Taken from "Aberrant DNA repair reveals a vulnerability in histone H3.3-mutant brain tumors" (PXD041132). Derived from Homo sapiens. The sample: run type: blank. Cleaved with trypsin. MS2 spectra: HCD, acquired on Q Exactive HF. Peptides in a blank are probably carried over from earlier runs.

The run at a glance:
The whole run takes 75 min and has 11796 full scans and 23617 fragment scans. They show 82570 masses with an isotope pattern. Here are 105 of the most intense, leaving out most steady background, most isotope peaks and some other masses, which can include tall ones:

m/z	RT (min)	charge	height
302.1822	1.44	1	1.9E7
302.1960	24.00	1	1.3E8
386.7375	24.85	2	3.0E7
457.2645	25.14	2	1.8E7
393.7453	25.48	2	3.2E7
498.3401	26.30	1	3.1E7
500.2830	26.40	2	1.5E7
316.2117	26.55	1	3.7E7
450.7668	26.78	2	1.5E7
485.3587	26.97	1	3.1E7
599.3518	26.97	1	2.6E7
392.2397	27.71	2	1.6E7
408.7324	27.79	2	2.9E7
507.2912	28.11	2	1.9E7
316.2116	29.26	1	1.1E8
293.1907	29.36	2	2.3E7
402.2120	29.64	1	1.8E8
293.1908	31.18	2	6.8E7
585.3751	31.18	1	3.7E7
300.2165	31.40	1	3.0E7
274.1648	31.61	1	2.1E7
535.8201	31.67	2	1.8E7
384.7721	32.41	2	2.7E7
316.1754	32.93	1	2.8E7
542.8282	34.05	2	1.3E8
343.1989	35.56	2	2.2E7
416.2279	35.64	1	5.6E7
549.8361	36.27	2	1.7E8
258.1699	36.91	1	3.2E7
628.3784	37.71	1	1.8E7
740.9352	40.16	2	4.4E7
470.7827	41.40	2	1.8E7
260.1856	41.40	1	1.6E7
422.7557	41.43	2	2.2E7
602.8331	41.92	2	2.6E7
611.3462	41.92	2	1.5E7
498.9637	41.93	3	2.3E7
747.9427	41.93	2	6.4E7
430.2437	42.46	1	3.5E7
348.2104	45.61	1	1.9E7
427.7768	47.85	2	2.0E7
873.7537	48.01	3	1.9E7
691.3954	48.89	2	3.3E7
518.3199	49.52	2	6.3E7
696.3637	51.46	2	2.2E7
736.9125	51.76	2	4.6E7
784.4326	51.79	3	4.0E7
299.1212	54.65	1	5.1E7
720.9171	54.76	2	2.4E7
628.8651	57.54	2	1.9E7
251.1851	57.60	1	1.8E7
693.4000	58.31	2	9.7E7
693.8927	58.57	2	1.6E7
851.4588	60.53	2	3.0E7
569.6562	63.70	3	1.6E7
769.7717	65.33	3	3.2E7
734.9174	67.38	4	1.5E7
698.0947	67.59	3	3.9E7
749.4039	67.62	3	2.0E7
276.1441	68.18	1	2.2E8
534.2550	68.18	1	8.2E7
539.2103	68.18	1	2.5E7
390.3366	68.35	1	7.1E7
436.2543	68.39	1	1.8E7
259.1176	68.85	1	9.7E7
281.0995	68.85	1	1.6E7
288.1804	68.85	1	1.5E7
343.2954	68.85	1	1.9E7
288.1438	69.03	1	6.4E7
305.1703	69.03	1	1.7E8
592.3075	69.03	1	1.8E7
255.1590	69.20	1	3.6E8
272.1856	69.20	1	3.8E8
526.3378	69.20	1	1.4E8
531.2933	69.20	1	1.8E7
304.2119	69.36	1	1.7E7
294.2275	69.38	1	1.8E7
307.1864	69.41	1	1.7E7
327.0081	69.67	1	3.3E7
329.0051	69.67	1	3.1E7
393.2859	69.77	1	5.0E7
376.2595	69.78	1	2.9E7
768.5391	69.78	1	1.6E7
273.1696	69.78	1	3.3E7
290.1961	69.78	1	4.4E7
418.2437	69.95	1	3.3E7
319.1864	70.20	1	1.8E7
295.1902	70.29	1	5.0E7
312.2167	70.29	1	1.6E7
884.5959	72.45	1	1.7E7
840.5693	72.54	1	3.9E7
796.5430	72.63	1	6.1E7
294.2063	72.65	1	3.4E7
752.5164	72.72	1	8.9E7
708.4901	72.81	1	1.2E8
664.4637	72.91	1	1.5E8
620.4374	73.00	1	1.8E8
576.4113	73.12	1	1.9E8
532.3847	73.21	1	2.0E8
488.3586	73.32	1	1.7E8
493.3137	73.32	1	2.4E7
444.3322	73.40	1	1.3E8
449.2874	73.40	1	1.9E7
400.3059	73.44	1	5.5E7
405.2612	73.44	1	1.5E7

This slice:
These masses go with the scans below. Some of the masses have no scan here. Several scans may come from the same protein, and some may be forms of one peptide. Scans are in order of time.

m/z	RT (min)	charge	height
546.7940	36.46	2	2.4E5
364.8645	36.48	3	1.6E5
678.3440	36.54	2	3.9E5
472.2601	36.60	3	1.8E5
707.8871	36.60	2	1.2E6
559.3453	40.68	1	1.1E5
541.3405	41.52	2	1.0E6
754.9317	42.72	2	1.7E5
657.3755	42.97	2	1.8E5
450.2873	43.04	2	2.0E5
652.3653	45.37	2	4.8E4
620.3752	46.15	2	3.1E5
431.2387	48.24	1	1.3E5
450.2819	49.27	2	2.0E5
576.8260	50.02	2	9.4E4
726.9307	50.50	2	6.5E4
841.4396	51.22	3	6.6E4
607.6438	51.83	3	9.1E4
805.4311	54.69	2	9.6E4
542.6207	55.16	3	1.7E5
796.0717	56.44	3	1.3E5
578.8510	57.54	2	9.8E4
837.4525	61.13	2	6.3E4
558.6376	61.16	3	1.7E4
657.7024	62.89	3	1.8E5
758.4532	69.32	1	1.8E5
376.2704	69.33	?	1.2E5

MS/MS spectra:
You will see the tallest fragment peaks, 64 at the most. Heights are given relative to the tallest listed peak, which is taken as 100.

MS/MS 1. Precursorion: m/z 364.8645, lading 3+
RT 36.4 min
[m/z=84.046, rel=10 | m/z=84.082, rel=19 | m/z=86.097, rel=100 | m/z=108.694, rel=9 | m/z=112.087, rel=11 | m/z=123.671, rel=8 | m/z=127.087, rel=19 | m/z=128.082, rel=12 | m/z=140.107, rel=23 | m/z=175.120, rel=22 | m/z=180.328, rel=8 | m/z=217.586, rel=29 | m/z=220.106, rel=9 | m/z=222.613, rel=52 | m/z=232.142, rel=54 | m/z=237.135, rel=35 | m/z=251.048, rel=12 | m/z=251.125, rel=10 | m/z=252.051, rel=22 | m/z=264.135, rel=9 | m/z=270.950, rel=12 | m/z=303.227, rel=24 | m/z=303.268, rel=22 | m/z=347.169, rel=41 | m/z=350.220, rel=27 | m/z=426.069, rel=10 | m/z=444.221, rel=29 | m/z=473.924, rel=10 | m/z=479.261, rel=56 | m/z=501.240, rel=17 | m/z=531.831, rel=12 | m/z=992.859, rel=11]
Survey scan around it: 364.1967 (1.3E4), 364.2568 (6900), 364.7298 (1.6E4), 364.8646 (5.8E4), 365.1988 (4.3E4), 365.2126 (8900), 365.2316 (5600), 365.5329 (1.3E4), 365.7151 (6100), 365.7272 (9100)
Leading candidate: VHIEIGPDGR
Match confidence: 99%
Source protein: Heterogeneous nuclear ribonucleoprotein F (HNRNPF, P52597) (or a close relative)
Interpreted peaks: 86.097 = imm(L/I), 479.261 = b4, 232.142 = y2, 222.613 = y4++, 347.169 = y3, 237.135 = b2, 444.221 = y4, 350.220 = b3, 175.120 = y1, 501.240 = y5, 112.087 = imm(R-NH3), 84.046 = imm(E-H2O), 251.125 = y5++

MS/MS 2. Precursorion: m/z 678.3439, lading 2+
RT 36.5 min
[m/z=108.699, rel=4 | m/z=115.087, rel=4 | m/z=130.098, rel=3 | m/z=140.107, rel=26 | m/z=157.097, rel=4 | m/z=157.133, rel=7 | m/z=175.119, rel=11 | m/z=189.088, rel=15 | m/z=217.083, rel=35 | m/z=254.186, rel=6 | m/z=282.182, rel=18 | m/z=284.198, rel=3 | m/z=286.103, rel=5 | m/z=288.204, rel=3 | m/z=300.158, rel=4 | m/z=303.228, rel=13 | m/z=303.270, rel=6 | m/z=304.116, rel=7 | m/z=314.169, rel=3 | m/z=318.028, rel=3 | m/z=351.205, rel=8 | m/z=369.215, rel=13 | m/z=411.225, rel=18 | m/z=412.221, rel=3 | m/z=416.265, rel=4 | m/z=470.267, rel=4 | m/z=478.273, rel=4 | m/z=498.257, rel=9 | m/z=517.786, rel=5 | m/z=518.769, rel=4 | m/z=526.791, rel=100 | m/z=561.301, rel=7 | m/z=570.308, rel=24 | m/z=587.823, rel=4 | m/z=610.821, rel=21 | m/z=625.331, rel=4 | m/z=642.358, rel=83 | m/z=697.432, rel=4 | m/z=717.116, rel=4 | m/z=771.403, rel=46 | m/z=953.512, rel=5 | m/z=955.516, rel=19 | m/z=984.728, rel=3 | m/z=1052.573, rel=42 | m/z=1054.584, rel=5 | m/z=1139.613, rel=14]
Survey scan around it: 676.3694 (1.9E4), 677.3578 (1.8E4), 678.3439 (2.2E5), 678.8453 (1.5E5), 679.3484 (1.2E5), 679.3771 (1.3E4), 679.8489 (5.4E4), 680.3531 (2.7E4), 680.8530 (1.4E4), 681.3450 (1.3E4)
Leading candidate: SESPK[Propionyl]EPEQLR
Match confidence: 90%
Source protein: Heterogeneous nuclear ribonucleoprotein A1 (HNRNPA1, P09651) (or a close relative)
Interpreted peaks: 526.791 = y8++, 642.358 = y5, 771.403 = y6, 1052.573 = y8, 217.083 = b2, 570.308 = y9++, 955.516 = y7, 411.225 = internal-PK[Propionyl]E, 282.182 = internal-PK[Propionyl], 189.088 = a2, 1139.613 = y9, 369.215 = internal-SPK[Propionyl], 175.119 = y1, 498.257 = internal-ESPK[Propionyl], 351.205 = internal-SPK[Propionyl]-H2O, 304.116 = b3, 561.301 = y9-H2O++, 254.186 = internal-PK[Propionyl]-CO, 286.103 = b3-H2O, 517.786 = y8-H2O++, 416.265 = y3, 625.331 = y5-NH3, 314.169 = internal-K[Propionyl]E, 288.204 = y2

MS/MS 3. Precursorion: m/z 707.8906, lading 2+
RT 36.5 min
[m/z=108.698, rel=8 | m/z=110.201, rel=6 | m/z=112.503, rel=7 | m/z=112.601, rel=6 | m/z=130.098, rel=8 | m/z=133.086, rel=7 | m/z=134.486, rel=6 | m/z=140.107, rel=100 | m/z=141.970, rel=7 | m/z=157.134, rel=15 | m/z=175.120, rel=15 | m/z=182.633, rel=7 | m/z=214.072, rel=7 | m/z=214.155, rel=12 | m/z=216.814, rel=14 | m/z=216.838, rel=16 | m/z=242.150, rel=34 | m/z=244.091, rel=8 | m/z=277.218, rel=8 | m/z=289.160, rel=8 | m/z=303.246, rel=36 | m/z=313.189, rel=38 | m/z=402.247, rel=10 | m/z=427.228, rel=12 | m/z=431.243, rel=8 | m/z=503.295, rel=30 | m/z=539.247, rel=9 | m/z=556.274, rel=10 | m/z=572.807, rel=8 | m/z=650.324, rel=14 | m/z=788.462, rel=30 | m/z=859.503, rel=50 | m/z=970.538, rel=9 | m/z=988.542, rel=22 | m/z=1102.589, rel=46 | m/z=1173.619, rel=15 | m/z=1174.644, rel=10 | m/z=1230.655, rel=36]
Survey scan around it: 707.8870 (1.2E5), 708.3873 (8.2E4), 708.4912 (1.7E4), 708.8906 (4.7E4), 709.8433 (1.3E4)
Leading candidate: K[Propionyl]GANEATK[Propionyl]TLNR
Match confidence: 80%
Could also be: [Propionyl]-KGANEATK[Propionyl]TLNR (10%)
Too few site-determining ions to place the modification firmly.
Source protein: NHP2-like protein 1 (SNU13, P55769)
Interpreted peaks for the first candidate: 859.503 = y7, 1102.589 = y9, 313.189 = b3, 1230.655 = y11, 242.150 = b2, 503.295 = y4, 788.462 = y6, 988.542 = y8, 175.120 = y1, 1173.619 = y10, 157.134 = a1, 214.155 = a2, 427.228 = b4, 556.274 = b5, 402.247 = y3, 970.538 = y8-H2O, 539.247 = b5-NH3, 289.160 = y2, 244.091 = internal-NE

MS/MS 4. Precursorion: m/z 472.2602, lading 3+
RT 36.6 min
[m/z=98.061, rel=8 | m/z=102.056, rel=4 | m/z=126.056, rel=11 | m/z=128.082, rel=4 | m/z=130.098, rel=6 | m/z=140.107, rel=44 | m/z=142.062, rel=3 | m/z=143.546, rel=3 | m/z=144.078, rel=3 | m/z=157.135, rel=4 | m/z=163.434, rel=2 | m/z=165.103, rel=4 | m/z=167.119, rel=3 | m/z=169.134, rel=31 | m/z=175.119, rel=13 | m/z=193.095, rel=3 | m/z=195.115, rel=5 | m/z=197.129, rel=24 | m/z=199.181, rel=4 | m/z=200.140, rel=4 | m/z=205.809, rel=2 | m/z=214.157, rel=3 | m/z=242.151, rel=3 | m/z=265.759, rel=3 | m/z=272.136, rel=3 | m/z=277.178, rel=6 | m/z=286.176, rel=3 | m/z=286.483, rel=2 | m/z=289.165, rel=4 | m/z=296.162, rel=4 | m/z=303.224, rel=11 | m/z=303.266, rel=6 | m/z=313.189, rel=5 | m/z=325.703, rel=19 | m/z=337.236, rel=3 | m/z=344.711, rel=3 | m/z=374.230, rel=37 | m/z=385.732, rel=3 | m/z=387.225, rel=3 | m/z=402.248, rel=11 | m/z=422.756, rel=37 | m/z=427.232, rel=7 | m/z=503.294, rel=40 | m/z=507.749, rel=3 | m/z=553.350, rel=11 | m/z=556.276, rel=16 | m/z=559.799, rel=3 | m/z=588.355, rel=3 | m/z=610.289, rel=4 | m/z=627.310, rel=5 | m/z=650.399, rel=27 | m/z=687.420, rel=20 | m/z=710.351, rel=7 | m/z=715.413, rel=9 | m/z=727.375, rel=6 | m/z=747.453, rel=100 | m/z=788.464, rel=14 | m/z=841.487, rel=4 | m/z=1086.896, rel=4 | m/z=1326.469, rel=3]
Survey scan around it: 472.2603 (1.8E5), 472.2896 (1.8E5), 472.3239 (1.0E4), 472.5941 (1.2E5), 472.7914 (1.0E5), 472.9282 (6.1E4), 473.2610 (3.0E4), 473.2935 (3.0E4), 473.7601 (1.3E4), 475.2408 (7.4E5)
Leading candidate: K[Propionyl]GANEATK[Propionyl]TLNR
Match confidence: 45%
Could also be: [Propionyl]-KGANEATK[Propionyl]TLNR (40%)
Too few site-determining ions to place the modification firmly.
Source protein: NHP2-like protein 1 (SNU13, P55769)
Interpreted peaks for the first candidate: 503.294 = y4, 687.420 = y5, 556.276 = b5, 788.464 = y6, 175.119 = y1, 402.248 = y3, 710.351 = b7-H2O, 427.232 = b4, 313.189 = b3, 627.310 = b6, 296.162 = b3-NH3, 841.487 = y7-H2O, 610.289 = b6-NH3, 289.165 = y2, 102.056 = imm(E), 157.135 = a1, 242.151 = b2, 272.136 = y2-NH3, 387.225 = internal-TK[Propionyl]T, 385.732 = y6-H2O++, 214.157 = a2

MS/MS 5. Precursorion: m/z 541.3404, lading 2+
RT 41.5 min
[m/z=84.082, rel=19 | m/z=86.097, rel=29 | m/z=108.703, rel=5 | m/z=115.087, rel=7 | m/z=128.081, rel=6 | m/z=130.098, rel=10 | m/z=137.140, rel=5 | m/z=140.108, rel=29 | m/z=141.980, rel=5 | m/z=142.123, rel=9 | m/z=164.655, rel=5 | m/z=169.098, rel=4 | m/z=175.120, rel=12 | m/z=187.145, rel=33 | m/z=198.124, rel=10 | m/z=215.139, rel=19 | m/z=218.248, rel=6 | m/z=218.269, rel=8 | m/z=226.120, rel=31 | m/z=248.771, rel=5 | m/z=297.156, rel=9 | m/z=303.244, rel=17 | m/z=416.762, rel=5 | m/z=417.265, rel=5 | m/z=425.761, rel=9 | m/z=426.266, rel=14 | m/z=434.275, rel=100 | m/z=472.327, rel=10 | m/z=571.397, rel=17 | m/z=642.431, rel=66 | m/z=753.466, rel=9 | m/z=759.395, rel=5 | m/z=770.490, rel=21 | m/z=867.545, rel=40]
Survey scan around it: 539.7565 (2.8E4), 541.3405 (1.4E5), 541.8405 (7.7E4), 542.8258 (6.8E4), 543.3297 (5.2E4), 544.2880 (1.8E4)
Leading candidate: LTPQAVK[Propionyl]IR
Match confidence: 90%
Source protein: Eukaryotic translation initiation factor 2 subunit 1 (EIF2S1, P05198)
Interpreted peaks: 434.275 = y7++, 642.431 = y5, 867.545 = y7, 187.145 = a2, 226.120 = internal-PQ, 86.097 = imm(L/I), 770.490 = y6, 215.139 = b2, 571.397 = y4, 175.120 = y1, 198.124 = internal-PQ-CO, 472.327 = y3, 425.761 = y7-NH3++, 753.466 = y6-NH3, 297.156 = internal-PQA

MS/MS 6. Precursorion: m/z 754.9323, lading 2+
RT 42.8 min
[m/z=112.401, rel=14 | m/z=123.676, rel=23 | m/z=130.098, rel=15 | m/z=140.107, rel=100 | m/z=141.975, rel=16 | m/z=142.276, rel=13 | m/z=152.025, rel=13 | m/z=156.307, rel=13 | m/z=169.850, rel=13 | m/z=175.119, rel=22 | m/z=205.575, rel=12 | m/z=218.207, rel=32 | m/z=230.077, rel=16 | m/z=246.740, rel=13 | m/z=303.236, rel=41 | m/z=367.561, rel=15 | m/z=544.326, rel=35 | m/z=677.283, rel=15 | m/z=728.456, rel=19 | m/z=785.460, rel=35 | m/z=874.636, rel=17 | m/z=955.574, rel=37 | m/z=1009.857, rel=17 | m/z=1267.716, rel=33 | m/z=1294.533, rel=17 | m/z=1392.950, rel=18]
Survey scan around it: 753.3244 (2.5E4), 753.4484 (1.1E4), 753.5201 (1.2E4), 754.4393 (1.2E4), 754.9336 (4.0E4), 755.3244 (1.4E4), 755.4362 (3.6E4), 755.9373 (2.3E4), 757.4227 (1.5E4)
Leading candidate: none found

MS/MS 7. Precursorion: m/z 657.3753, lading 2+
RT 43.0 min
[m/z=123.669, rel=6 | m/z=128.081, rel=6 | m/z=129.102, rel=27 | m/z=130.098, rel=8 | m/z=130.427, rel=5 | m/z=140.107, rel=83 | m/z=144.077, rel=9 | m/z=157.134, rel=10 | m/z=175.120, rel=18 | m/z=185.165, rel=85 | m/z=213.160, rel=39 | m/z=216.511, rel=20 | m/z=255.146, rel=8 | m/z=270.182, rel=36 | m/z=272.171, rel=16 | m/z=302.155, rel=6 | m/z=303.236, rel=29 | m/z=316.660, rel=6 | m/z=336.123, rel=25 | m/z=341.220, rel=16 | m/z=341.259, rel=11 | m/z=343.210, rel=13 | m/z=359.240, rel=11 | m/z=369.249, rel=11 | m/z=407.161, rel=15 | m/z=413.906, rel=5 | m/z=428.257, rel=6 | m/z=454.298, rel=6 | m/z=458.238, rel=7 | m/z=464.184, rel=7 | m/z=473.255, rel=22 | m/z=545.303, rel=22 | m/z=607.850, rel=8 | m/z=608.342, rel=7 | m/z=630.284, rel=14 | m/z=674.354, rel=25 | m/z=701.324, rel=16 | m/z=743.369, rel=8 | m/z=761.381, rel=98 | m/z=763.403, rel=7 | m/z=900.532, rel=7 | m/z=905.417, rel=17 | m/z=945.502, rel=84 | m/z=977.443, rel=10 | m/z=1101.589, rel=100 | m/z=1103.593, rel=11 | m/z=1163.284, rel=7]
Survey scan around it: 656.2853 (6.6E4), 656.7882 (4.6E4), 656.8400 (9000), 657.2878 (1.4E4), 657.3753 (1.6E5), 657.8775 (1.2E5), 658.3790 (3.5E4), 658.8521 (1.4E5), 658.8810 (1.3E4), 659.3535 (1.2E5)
Leading candidate: VIGVK[Propionyl]SEGEIAR
Match confidence: 90%
Source protein: Rab GDP dissociation inhibitor beta (GDI2, P50395)
Interpreted peaks: 1101.589 = y10, 761.381 = y7, 185.165 = a2, 945.502 = y8, 213.160 = b2, 270.182 = b3, 674.354 = y6, 545.303 = y5, 473.255 = y8++, 175.120 = y1, 341.220 = internal-GVK[Propionyl], 369.249 = b4, 359.240 = y3, 607.850 = y11++, 743.369 = y7-H2O

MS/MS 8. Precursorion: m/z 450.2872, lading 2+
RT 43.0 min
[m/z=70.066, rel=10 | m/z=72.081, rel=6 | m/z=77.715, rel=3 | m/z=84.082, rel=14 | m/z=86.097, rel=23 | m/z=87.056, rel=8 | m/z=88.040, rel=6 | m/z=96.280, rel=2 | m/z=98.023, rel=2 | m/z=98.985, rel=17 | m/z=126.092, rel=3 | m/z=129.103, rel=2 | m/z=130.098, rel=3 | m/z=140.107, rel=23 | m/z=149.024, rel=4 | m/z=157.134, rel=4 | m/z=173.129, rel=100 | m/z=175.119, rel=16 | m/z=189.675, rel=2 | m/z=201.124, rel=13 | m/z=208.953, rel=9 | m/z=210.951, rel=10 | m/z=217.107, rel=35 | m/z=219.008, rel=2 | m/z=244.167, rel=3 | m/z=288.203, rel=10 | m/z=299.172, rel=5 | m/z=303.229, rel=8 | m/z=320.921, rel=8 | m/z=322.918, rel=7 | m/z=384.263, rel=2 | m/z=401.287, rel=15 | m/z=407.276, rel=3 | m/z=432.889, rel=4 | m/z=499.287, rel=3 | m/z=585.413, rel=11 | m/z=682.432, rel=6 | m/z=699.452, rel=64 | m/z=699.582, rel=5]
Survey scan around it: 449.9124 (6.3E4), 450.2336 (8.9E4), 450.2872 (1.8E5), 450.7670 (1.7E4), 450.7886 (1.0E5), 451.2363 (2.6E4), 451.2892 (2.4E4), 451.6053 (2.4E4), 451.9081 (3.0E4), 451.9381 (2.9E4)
Leading candidate: SINK[Propionyl]LIR
Match confidence: 90%
Source protein: Eukaryotic translation initiation factor 2 subunit 1 (EIF2S1, P05198)
Interpreted peaks: 173.129 = a2, 699.452 = y5, 86.097 = imm(L/I), 175.119 = y1, 401.287 = y3, 201.124 = b2, 585.413 = y4, 288.203 = y2, 87.056 = imm(N), 682.432 = y5-NH3, 299.172 = internal-NK[Propionyl], 499.287 = b4, 384.263 = y3-NH3

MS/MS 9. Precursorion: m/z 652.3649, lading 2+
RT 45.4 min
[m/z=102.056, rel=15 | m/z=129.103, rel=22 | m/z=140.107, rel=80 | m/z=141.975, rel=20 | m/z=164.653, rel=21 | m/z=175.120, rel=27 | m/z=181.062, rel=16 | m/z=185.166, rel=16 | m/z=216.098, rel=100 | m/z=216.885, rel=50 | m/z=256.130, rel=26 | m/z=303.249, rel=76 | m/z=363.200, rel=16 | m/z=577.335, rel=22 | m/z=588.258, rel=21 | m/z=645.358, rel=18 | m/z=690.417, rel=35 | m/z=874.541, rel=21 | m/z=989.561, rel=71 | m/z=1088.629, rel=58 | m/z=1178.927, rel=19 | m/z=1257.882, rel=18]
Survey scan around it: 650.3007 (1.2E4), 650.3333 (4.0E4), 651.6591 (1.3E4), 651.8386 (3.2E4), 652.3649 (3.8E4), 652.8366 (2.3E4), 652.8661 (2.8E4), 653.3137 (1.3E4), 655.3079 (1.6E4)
Leading candidate: SQVDK[Propionyl]LTLTSR
Match confidence: 90%
Source protein: Ornithine aminotransferase, mitochondrial (OAT, P04181)
Interpreted peaks: 216.098 = b2, 989.561 = y8, 1088.629 = y9, 690.417 = y6, 175.120 = y1, 577.335 = y5, 874.541 = y7, 363.200 = y3

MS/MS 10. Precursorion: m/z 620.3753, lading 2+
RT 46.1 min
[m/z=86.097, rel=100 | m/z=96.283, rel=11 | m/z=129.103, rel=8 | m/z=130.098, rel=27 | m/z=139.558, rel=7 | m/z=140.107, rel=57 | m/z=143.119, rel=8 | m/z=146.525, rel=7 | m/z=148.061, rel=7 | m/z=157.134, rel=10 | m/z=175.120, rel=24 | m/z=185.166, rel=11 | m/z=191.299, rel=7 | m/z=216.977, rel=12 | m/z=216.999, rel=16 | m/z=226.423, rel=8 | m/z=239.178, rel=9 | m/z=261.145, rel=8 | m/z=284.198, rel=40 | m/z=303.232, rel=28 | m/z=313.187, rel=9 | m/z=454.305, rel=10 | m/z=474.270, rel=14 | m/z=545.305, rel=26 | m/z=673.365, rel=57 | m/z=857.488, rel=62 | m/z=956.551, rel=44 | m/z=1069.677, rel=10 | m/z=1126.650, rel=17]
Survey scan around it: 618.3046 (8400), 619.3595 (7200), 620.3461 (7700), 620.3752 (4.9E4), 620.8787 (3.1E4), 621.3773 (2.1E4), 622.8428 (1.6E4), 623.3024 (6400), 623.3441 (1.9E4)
Leading candidate: IGIVK[Propionyl]QAGLER
Match confidence: 90%
Source protein: Heterogeneous nuclear ribonucleoprotein F (HNRNPF, P52597)
Interpreted peaks: 86.097 = imm(L/I), 857.488 = y7, 673.365 = y6, 956.551 = y8, 284.198 = b3, 545.305 = y5, 175.120 = y1, 1126.650 = y10, 474.270 = y4, 454.305 = internal-GIVK[Propionyl], 313.187 = internal-K[Propionyl]Q, 143.119 = a2

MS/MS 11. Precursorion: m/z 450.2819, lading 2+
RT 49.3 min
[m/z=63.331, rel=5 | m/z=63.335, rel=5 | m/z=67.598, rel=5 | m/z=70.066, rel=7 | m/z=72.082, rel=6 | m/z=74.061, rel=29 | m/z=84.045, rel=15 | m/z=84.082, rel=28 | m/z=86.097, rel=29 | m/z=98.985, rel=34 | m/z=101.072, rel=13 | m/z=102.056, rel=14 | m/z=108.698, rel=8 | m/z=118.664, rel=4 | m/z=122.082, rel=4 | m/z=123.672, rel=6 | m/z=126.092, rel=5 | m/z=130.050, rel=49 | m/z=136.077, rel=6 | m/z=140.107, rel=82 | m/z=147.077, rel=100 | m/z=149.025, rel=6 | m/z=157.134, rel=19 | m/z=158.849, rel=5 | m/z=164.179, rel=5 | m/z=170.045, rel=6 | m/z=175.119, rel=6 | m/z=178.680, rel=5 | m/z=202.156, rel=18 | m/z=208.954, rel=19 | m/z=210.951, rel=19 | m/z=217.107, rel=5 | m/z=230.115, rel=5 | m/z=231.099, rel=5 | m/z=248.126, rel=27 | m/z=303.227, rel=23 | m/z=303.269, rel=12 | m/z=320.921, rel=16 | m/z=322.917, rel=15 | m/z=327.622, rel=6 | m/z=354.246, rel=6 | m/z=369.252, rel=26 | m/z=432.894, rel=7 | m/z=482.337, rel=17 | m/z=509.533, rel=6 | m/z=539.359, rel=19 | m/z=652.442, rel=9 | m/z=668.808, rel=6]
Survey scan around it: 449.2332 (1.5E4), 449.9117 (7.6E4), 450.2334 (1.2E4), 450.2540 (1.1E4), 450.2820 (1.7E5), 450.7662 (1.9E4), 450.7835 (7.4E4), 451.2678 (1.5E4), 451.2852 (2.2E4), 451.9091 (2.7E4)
Leading candidate: K[Propionyl]K[Propionyl]LGLTQ
Match confidence: 75%
Could also be: [Propionyl]-KK[Propionyl]LGLTQ (15%)
Too few site-determining ions to place the modification firmly.
Source protein: Solute carrier family 25 member 3 (SLC25A3, Q00325)
Interpreted peaks for the first candidate: 147.077 = y1, 130.050 = y1-NH3, 86.097 = imm(L/I), 74.061 = imm(T), 248.126 = y2, 369.252 = b2, 157.134 = a1, 539.359 = b4, 482.337 = b3, 84.045 = imm(Q-NH3), 101.072 = imm(Q), 652.442 = b5, 230.115 = y2-H2O, 231.099 = y2-NH3

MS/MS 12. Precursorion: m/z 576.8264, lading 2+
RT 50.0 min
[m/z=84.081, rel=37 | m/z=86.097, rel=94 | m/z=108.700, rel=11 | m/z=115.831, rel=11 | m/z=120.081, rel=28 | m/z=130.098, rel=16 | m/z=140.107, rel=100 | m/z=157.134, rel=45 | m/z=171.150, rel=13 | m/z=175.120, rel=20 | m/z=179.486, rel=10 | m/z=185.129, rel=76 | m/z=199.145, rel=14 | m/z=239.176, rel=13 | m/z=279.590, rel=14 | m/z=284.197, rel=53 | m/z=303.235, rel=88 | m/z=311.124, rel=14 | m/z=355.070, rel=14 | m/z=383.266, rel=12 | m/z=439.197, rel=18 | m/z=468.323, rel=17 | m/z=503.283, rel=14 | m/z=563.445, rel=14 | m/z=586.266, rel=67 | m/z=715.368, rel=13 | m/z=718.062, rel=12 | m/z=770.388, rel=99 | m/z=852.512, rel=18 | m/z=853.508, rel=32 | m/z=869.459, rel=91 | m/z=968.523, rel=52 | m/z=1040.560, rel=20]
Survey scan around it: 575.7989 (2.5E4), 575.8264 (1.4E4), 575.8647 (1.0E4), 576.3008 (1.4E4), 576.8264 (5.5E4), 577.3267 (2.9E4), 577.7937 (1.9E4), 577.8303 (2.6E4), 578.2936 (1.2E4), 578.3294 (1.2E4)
Leading candidate: LAVVK[Lactyl]FTM[Oxidation]R
Match confidence: 75%
Source protein: Thioredoxin-like protein 1 (TXNL1, O43396), if the peptide is right
Interpreted peaks: 770.388 = y5, 86.097 = imm(L/I), 869.459 = y6, 185.129 = b2, 284.197 = b3, 968.523 = y7, 157.134 = a2, 120.081 = imm(F), 175.120 = y1, 199.145 = internal-VV, 171.150 = internal-VV-CO, 383.266 = b4

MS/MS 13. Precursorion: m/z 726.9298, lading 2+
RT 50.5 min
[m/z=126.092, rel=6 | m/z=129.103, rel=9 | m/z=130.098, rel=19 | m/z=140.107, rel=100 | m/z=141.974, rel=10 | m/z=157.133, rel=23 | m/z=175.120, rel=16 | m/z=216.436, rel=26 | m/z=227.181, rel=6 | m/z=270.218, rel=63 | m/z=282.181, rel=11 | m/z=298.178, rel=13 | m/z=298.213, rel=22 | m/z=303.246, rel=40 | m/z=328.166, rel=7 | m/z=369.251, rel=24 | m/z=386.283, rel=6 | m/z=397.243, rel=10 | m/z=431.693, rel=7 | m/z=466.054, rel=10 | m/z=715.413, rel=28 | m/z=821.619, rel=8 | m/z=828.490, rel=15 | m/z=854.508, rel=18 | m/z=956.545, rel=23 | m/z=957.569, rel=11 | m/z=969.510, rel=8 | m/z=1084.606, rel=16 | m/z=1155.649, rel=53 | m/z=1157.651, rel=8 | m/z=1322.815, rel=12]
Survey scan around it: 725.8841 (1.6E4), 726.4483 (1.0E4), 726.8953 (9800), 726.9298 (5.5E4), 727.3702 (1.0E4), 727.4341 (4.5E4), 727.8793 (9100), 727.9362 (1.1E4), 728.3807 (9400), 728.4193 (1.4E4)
Leading candidate: K[Propionyl]LAQQIK[Propionyl]QEVR
Match confidence: 90%
Source protein: Bifunctional methylenetetrahydrofolate dehydrogenase/cyclohydrolase, mitochondrial (MTHFD2, P13995)
Interpreted peaks: 270.218 = a2, 1155.649 = y9, 715.413 = y5, 369.251 = b3, 956.545 = y7, 157.133 = a1, 298.213 = b2, 175.120 = y1, 1084.606 = y8, 828.490 = y6

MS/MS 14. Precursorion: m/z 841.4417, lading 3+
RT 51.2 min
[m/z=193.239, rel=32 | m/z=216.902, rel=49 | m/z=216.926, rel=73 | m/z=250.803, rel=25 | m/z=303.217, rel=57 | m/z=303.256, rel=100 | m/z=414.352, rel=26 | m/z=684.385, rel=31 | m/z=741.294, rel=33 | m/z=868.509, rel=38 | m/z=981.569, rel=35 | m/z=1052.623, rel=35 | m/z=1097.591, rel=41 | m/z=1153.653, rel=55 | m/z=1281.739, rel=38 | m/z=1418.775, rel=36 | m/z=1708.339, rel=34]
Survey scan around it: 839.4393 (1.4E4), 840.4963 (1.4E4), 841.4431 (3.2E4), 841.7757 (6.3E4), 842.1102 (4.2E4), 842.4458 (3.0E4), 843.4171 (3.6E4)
Leading candidate: unidentified

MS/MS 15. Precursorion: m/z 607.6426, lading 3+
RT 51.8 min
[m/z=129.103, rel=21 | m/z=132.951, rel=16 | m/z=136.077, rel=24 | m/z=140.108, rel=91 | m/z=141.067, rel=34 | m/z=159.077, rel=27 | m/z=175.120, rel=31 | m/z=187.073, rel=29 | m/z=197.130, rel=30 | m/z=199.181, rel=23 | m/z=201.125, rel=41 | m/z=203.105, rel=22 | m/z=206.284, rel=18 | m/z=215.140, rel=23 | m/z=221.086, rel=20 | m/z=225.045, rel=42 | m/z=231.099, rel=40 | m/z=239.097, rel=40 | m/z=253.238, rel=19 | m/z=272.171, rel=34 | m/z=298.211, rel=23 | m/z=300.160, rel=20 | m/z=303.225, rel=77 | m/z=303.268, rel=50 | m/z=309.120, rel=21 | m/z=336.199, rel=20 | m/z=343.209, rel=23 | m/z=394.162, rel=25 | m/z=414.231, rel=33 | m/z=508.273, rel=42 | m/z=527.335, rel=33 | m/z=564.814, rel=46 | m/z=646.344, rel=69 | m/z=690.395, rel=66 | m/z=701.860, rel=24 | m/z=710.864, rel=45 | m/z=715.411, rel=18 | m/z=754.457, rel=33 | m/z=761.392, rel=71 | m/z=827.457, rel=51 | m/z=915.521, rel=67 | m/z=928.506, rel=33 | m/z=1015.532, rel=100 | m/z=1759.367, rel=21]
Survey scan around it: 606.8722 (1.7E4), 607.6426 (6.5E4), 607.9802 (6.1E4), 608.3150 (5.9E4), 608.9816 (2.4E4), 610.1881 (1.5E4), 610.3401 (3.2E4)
Leading candidate: ADLTEYLSTHYK[Propionyl]APR
Match confidence: 90%
Source protein: Cytochrome b-c1 complex subunit 1, mitochondrial (UQCRC1, P31930)
Interpreted peaks: 1015.532 = y8, 761.392 = y12++, 646.344 = y10++, 690.395 = y5, 827.457 = y6, 564.814 = y9++, 710.864 = y11++, 508.273 = y8++, 201.125 = internal-LS, 231.099 = internal-TE, 272.171 = y2, 414.231 = y6++, 928.506 = y7, 527.335 = y4, 175.120 = y1, 197.130 = internal-LT-H2O, 187.073 = b2, 159.077 = a2, 394.162 = internal-TEY, 136.077 = imm(Y), 701.860 = y11-H2O++, 343.209 = y3, 215.140 = internal-LT, 203.105 = internal-TE-CO, 300.160 = b3

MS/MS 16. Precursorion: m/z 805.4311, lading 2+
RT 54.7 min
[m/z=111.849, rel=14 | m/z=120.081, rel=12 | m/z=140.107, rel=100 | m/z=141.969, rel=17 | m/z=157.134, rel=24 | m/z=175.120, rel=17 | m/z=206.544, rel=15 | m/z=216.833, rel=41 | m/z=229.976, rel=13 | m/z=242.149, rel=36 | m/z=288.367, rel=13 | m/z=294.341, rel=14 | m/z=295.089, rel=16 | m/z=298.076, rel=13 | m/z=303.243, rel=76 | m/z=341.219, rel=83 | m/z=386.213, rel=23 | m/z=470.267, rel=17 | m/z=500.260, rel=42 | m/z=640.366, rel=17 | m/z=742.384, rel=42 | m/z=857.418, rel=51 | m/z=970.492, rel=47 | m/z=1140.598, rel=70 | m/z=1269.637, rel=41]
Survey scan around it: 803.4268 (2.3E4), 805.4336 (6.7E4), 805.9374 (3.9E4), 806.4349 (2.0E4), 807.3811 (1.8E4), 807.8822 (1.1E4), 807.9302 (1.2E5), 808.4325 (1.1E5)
Leading candidate: K[Propionyl]GVEGLIDIENPNR
Match confidence: 85%
Could also be: [Propionyl]-KGVEGLIDIENPNR (5%)
Too few site-determining ions to place the modification firmly.
Source protein: 28 kDa heat- and acid-stable phosphoprotein (PDAP1, Q13442)
Interpreted peaks for the first candidate: 341.219 = b3, 1140.598 = y10, 857.418 = y7, 970.492 = y8, 742.384 = y6, 500.260 = y4, 1269.637 = y11, 242.149 = b2, 157.134 = a1, 386.213 = y3, 470.267 = b4, 640.366 = b6, 175.120 = y1

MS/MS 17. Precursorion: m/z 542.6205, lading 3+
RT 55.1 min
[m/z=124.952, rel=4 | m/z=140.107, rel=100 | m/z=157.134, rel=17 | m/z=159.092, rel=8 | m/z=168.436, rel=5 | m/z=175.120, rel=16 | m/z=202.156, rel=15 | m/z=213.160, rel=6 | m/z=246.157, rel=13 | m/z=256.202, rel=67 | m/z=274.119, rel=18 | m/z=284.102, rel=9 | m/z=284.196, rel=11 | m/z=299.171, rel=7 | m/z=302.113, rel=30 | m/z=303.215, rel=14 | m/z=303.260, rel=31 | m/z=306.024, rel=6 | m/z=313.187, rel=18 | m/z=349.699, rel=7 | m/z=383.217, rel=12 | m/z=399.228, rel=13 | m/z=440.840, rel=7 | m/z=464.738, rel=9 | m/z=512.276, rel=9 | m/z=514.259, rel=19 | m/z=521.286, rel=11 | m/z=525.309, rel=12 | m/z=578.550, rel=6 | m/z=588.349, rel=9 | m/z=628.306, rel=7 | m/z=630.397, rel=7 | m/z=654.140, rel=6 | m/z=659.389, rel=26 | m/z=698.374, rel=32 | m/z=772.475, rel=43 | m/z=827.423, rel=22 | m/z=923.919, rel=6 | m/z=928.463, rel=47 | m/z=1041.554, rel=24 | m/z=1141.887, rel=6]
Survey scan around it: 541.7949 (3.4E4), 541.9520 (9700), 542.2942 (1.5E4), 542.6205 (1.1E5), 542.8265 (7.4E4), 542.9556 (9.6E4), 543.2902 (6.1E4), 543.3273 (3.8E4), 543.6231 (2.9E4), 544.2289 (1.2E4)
Leading candidate: K[Propionyl]VDWLTEK[Propionyl]MHAR
Match confidence: 85%
Could also be: [Propionyl]-KVDWLTEK[Propionyl]MHAR (5%)
Too few site-determining ions to place the modification firmly.
Source protein: Eukaryotic initiation factor 4A-I (EIF4A1, P60842) (or a close relative)
Interpreted peaks for the first candidate: 256.202 = a2, 302.113 = internal-DW, 1041.554 = y8, 827.423 = y6, 514.259 = y4, 274.119 = internal-DW-CO, 157.134 = a1, 175.120 = y1, 246.157 = y2, 399.228 = b3, 383.217 = y3, 284.196 = b2, 521.286 = y8++, 464.738 = b7++, 512.276 = y8-H2O++, 159.092 = imm(W), 349.699 = b5++

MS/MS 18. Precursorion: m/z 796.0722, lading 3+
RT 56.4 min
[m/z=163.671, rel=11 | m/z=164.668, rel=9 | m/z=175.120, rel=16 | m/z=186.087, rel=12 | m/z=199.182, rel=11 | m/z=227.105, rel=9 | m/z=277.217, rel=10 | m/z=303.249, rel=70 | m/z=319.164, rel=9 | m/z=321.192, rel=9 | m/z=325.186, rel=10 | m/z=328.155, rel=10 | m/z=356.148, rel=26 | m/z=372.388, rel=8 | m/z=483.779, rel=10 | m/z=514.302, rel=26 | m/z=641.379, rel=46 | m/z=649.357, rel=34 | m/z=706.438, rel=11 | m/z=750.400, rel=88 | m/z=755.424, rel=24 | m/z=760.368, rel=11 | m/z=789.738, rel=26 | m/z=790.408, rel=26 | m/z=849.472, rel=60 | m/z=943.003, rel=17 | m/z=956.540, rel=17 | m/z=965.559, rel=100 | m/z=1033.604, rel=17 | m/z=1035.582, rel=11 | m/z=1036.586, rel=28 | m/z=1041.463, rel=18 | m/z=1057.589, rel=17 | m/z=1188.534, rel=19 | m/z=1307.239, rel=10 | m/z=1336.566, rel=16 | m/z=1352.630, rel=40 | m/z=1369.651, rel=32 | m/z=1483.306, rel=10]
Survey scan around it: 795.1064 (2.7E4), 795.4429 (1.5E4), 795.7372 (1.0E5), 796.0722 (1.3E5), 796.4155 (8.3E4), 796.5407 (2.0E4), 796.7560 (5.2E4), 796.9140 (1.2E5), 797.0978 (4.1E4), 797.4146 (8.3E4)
Leading candidate: QGSTQGRLDDFFK[Propionyl]VTGSLSSAK as its M+1 isotope
Match confidence: 40%
Source protein: Flap endonuclease 1 (FEN1, P39748), if the peptide is right
Interpreted peaks: 750.400 = y8, 849.472 = y9, 1352.630 = b12, 649.357 = y7, 789.738 = precursor-H2O+++, 1188.534 = b11-NH3, 1041.463 = b10-NH3, 1033.604 = y10, 186.087 = b2, 760.368 = b13-NH3++, 325.186 = y7++

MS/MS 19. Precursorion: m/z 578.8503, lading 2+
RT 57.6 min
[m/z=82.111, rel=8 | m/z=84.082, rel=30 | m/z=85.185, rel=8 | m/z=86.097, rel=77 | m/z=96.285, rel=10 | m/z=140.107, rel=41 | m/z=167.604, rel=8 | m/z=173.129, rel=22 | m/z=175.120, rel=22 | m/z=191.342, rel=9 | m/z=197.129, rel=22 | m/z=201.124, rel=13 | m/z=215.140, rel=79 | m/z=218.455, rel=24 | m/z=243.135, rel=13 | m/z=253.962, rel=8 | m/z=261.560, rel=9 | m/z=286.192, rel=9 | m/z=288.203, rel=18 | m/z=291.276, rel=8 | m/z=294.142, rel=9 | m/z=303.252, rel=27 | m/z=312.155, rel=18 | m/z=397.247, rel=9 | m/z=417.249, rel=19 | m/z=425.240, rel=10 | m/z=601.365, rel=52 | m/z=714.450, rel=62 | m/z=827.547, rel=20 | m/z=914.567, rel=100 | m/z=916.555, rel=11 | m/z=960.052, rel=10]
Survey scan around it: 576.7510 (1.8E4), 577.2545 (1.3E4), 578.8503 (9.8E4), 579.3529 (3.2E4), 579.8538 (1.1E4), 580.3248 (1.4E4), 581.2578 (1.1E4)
Leading candidate: EISLLK[Propionyl]ELR
Match confidence: 90%
Source protein: Cyclin-dependent kinase 1 (CDK1, P06493)
Interpreted peaks: 914.567 = y7, 215.140 = a2, 86.097 = imm(L/I), 714.450 = y5, 601.365 = y4, 173.129 = internal-IS-CO, 175.120 = y1, 827.547 = y6, 417.249 = y3, 288.203 = y2, 312.155 = b3-H2O, 243.135 = b2, 201.124 = internal-IS, 425.240 = b4-H2O

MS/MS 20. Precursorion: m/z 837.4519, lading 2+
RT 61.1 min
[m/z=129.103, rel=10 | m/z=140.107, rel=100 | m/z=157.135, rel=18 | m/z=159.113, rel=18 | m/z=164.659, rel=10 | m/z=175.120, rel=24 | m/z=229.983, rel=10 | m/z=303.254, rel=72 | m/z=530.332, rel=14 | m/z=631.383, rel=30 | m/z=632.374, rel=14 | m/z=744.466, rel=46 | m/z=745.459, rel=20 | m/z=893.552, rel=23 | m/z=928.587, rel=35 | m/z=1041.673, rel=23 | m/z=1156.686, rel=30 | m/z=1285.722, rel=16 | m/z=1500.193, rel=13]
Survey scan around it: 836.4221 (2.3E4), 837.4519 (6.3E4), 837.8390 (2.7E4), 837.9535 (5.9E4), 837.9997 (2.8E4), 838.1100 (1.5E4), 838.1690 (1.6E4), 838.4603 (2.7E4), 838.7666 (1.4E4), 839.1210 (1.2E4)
Leading candidate: VSSDEDLK[Propionyl]LTELLR
Match confidence: 90%
Source protein: Sorting nexin-5 (SNX5, Q9Y5X3)
Interpreted peaks: 744.466 = y6, 928.587 = y7, 631.383 = y5, 175.120 = y1, 1041.673 = y8, 159.113 = a2, 530.332 = y4

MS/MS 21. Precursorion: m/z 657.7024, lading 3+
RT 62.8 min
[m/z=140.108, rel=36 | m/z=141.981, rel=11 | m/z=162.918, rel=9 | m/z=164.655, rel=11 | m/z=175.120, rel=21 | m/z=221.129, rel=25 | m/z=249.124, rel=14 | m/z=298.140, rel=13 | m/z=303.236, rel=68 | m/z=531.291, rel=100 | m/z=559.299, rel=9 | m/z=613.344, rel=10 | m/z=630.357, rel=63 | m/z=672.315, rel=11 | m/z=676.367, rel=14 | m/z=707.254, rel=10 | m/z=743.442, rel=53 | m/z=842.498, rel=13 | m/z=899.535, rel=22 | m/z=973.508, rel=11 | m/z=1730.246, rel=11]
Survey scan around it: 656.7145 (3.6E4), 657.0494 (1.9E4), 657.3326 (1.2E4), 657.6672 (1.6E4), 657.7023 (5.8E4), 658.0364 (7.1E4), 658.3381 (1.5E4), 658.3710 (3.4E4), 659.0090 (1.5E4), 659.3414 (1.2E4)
Leading candidate: TFVNITPAEVGVLVGK[Propionyl]DR
Match confidence: 90%
Source protein: Profilin-1 (PFN1, P07737)
Interpreted peaks: 531.291 = y4, 630.357 = y5, 743.442 = y6, 221.129 = a2, 899.535 = y8, 175.120 = y1, 249.124 = b2, 676.367 = b6, 298.140 = internal-PAE, 842.498 = y7, 973.508 = b9

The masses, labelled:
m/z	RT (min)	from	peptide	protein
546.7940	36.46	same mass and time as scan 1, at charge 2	VHIEIGPDGR	HNRNPF (or a close relative)
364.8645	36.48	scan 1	VHIEIGPDGR	HNRNPF (or a close relative)
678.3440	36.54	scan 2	SESPK[Propionyl]EPEQLR	HNRNPA1 (or a close relative)
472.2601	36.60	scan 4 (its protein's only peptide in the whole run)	K[Propionyl]GANEATK[Propionyl]TLNR (site uncertain)	SNU13 (rests on one peptide)
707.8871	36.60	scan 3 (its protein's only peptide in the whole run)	K[Propionyl]GANEATK[Propionyl]TLNR (site uncertain)	SNU13 (rests on one peptide)
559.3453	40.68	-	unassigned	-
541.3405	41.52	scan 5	LTPQAVK[Propionyl]IR	EIF2S1
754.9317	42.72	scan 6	unassigned	-
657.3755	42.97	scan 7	VIGVK[Propionyl]SEGEIAR	GDI2
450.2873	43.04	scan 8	SINK[Propionyl]LIR	EIF2S1
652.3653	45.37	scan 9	SQVDK[Propionyl]LTLTSR	OAT
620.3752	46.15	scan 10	IGIVK[Propionyl]QAGLER	HNRNPF
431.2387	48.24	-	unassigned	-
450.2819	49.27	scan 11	K[Propionyl]K[Propionyl]LGLTQ (site uncertain)	SLC25A3
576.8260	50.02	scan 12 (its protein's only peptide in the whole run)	LAVVK[Lactyl]FTM[Oxidation]R (uncertain)	TXNL1, if the peptide is right (rests on one peptide)
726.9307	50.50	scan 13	K[Propionyl]LAQQIK[Propionyl]QEVR	MTHFD2
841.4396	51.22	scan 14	unassigned	-
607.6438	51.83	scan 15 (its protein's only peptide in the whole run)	ADLTEYLSTHYK[Propionyl]APR	UQCRC1 (rests on one peptide)
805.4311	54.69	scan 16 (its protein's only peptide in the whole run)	K[Propionyl]GVEGLIDIENPNR (site uncertain)	PDAP1 (rests on one peptide)
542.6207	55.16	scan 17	K[Propionyl]VDWLTEK[Propionyl]MHAR (site uncertain)	EIF4A1 (or a close relative)
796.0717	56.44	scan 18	QGSTQGRLDDFFK[Propionyl]VTGSLSSAK as its M+1 isotope (only a guess)	FEN1, if the peptide is right
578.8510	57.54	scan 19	EISLLK[Propionyl]ELR	CDK1
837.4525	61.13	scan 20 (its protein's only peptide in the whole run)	VSSDEDLK[Propionyl]LTELLR	SNX5 (rests on one peptide)
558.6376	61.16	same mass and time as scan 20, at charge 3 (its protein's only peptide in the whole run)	VSSDEDLK[Propionyl]LTELLR	SNX5 (rests on one peptide)
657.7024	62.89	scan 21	TFVNITPAEVGVLVGK[Propionyl]DR	PFN1
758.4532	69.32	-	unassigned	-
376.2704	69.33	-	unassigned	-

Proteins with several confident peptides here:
- Scans 1 and 10: 2 peptides of Heterogeneous nuclear ribonucleoprotein F (HNRNPF, P52597). These scans cover residues 220-230 and 317-326 of its 415 residues. 1 of the peptides could also come from a close relative.
- Scans 5 and 8: 2 peptides of Eukaryotic translation initiation factor 2 subunit 1 (EIF2S1, P05198). These scans cover residues 58-64 and 184-192 of its 315 residues.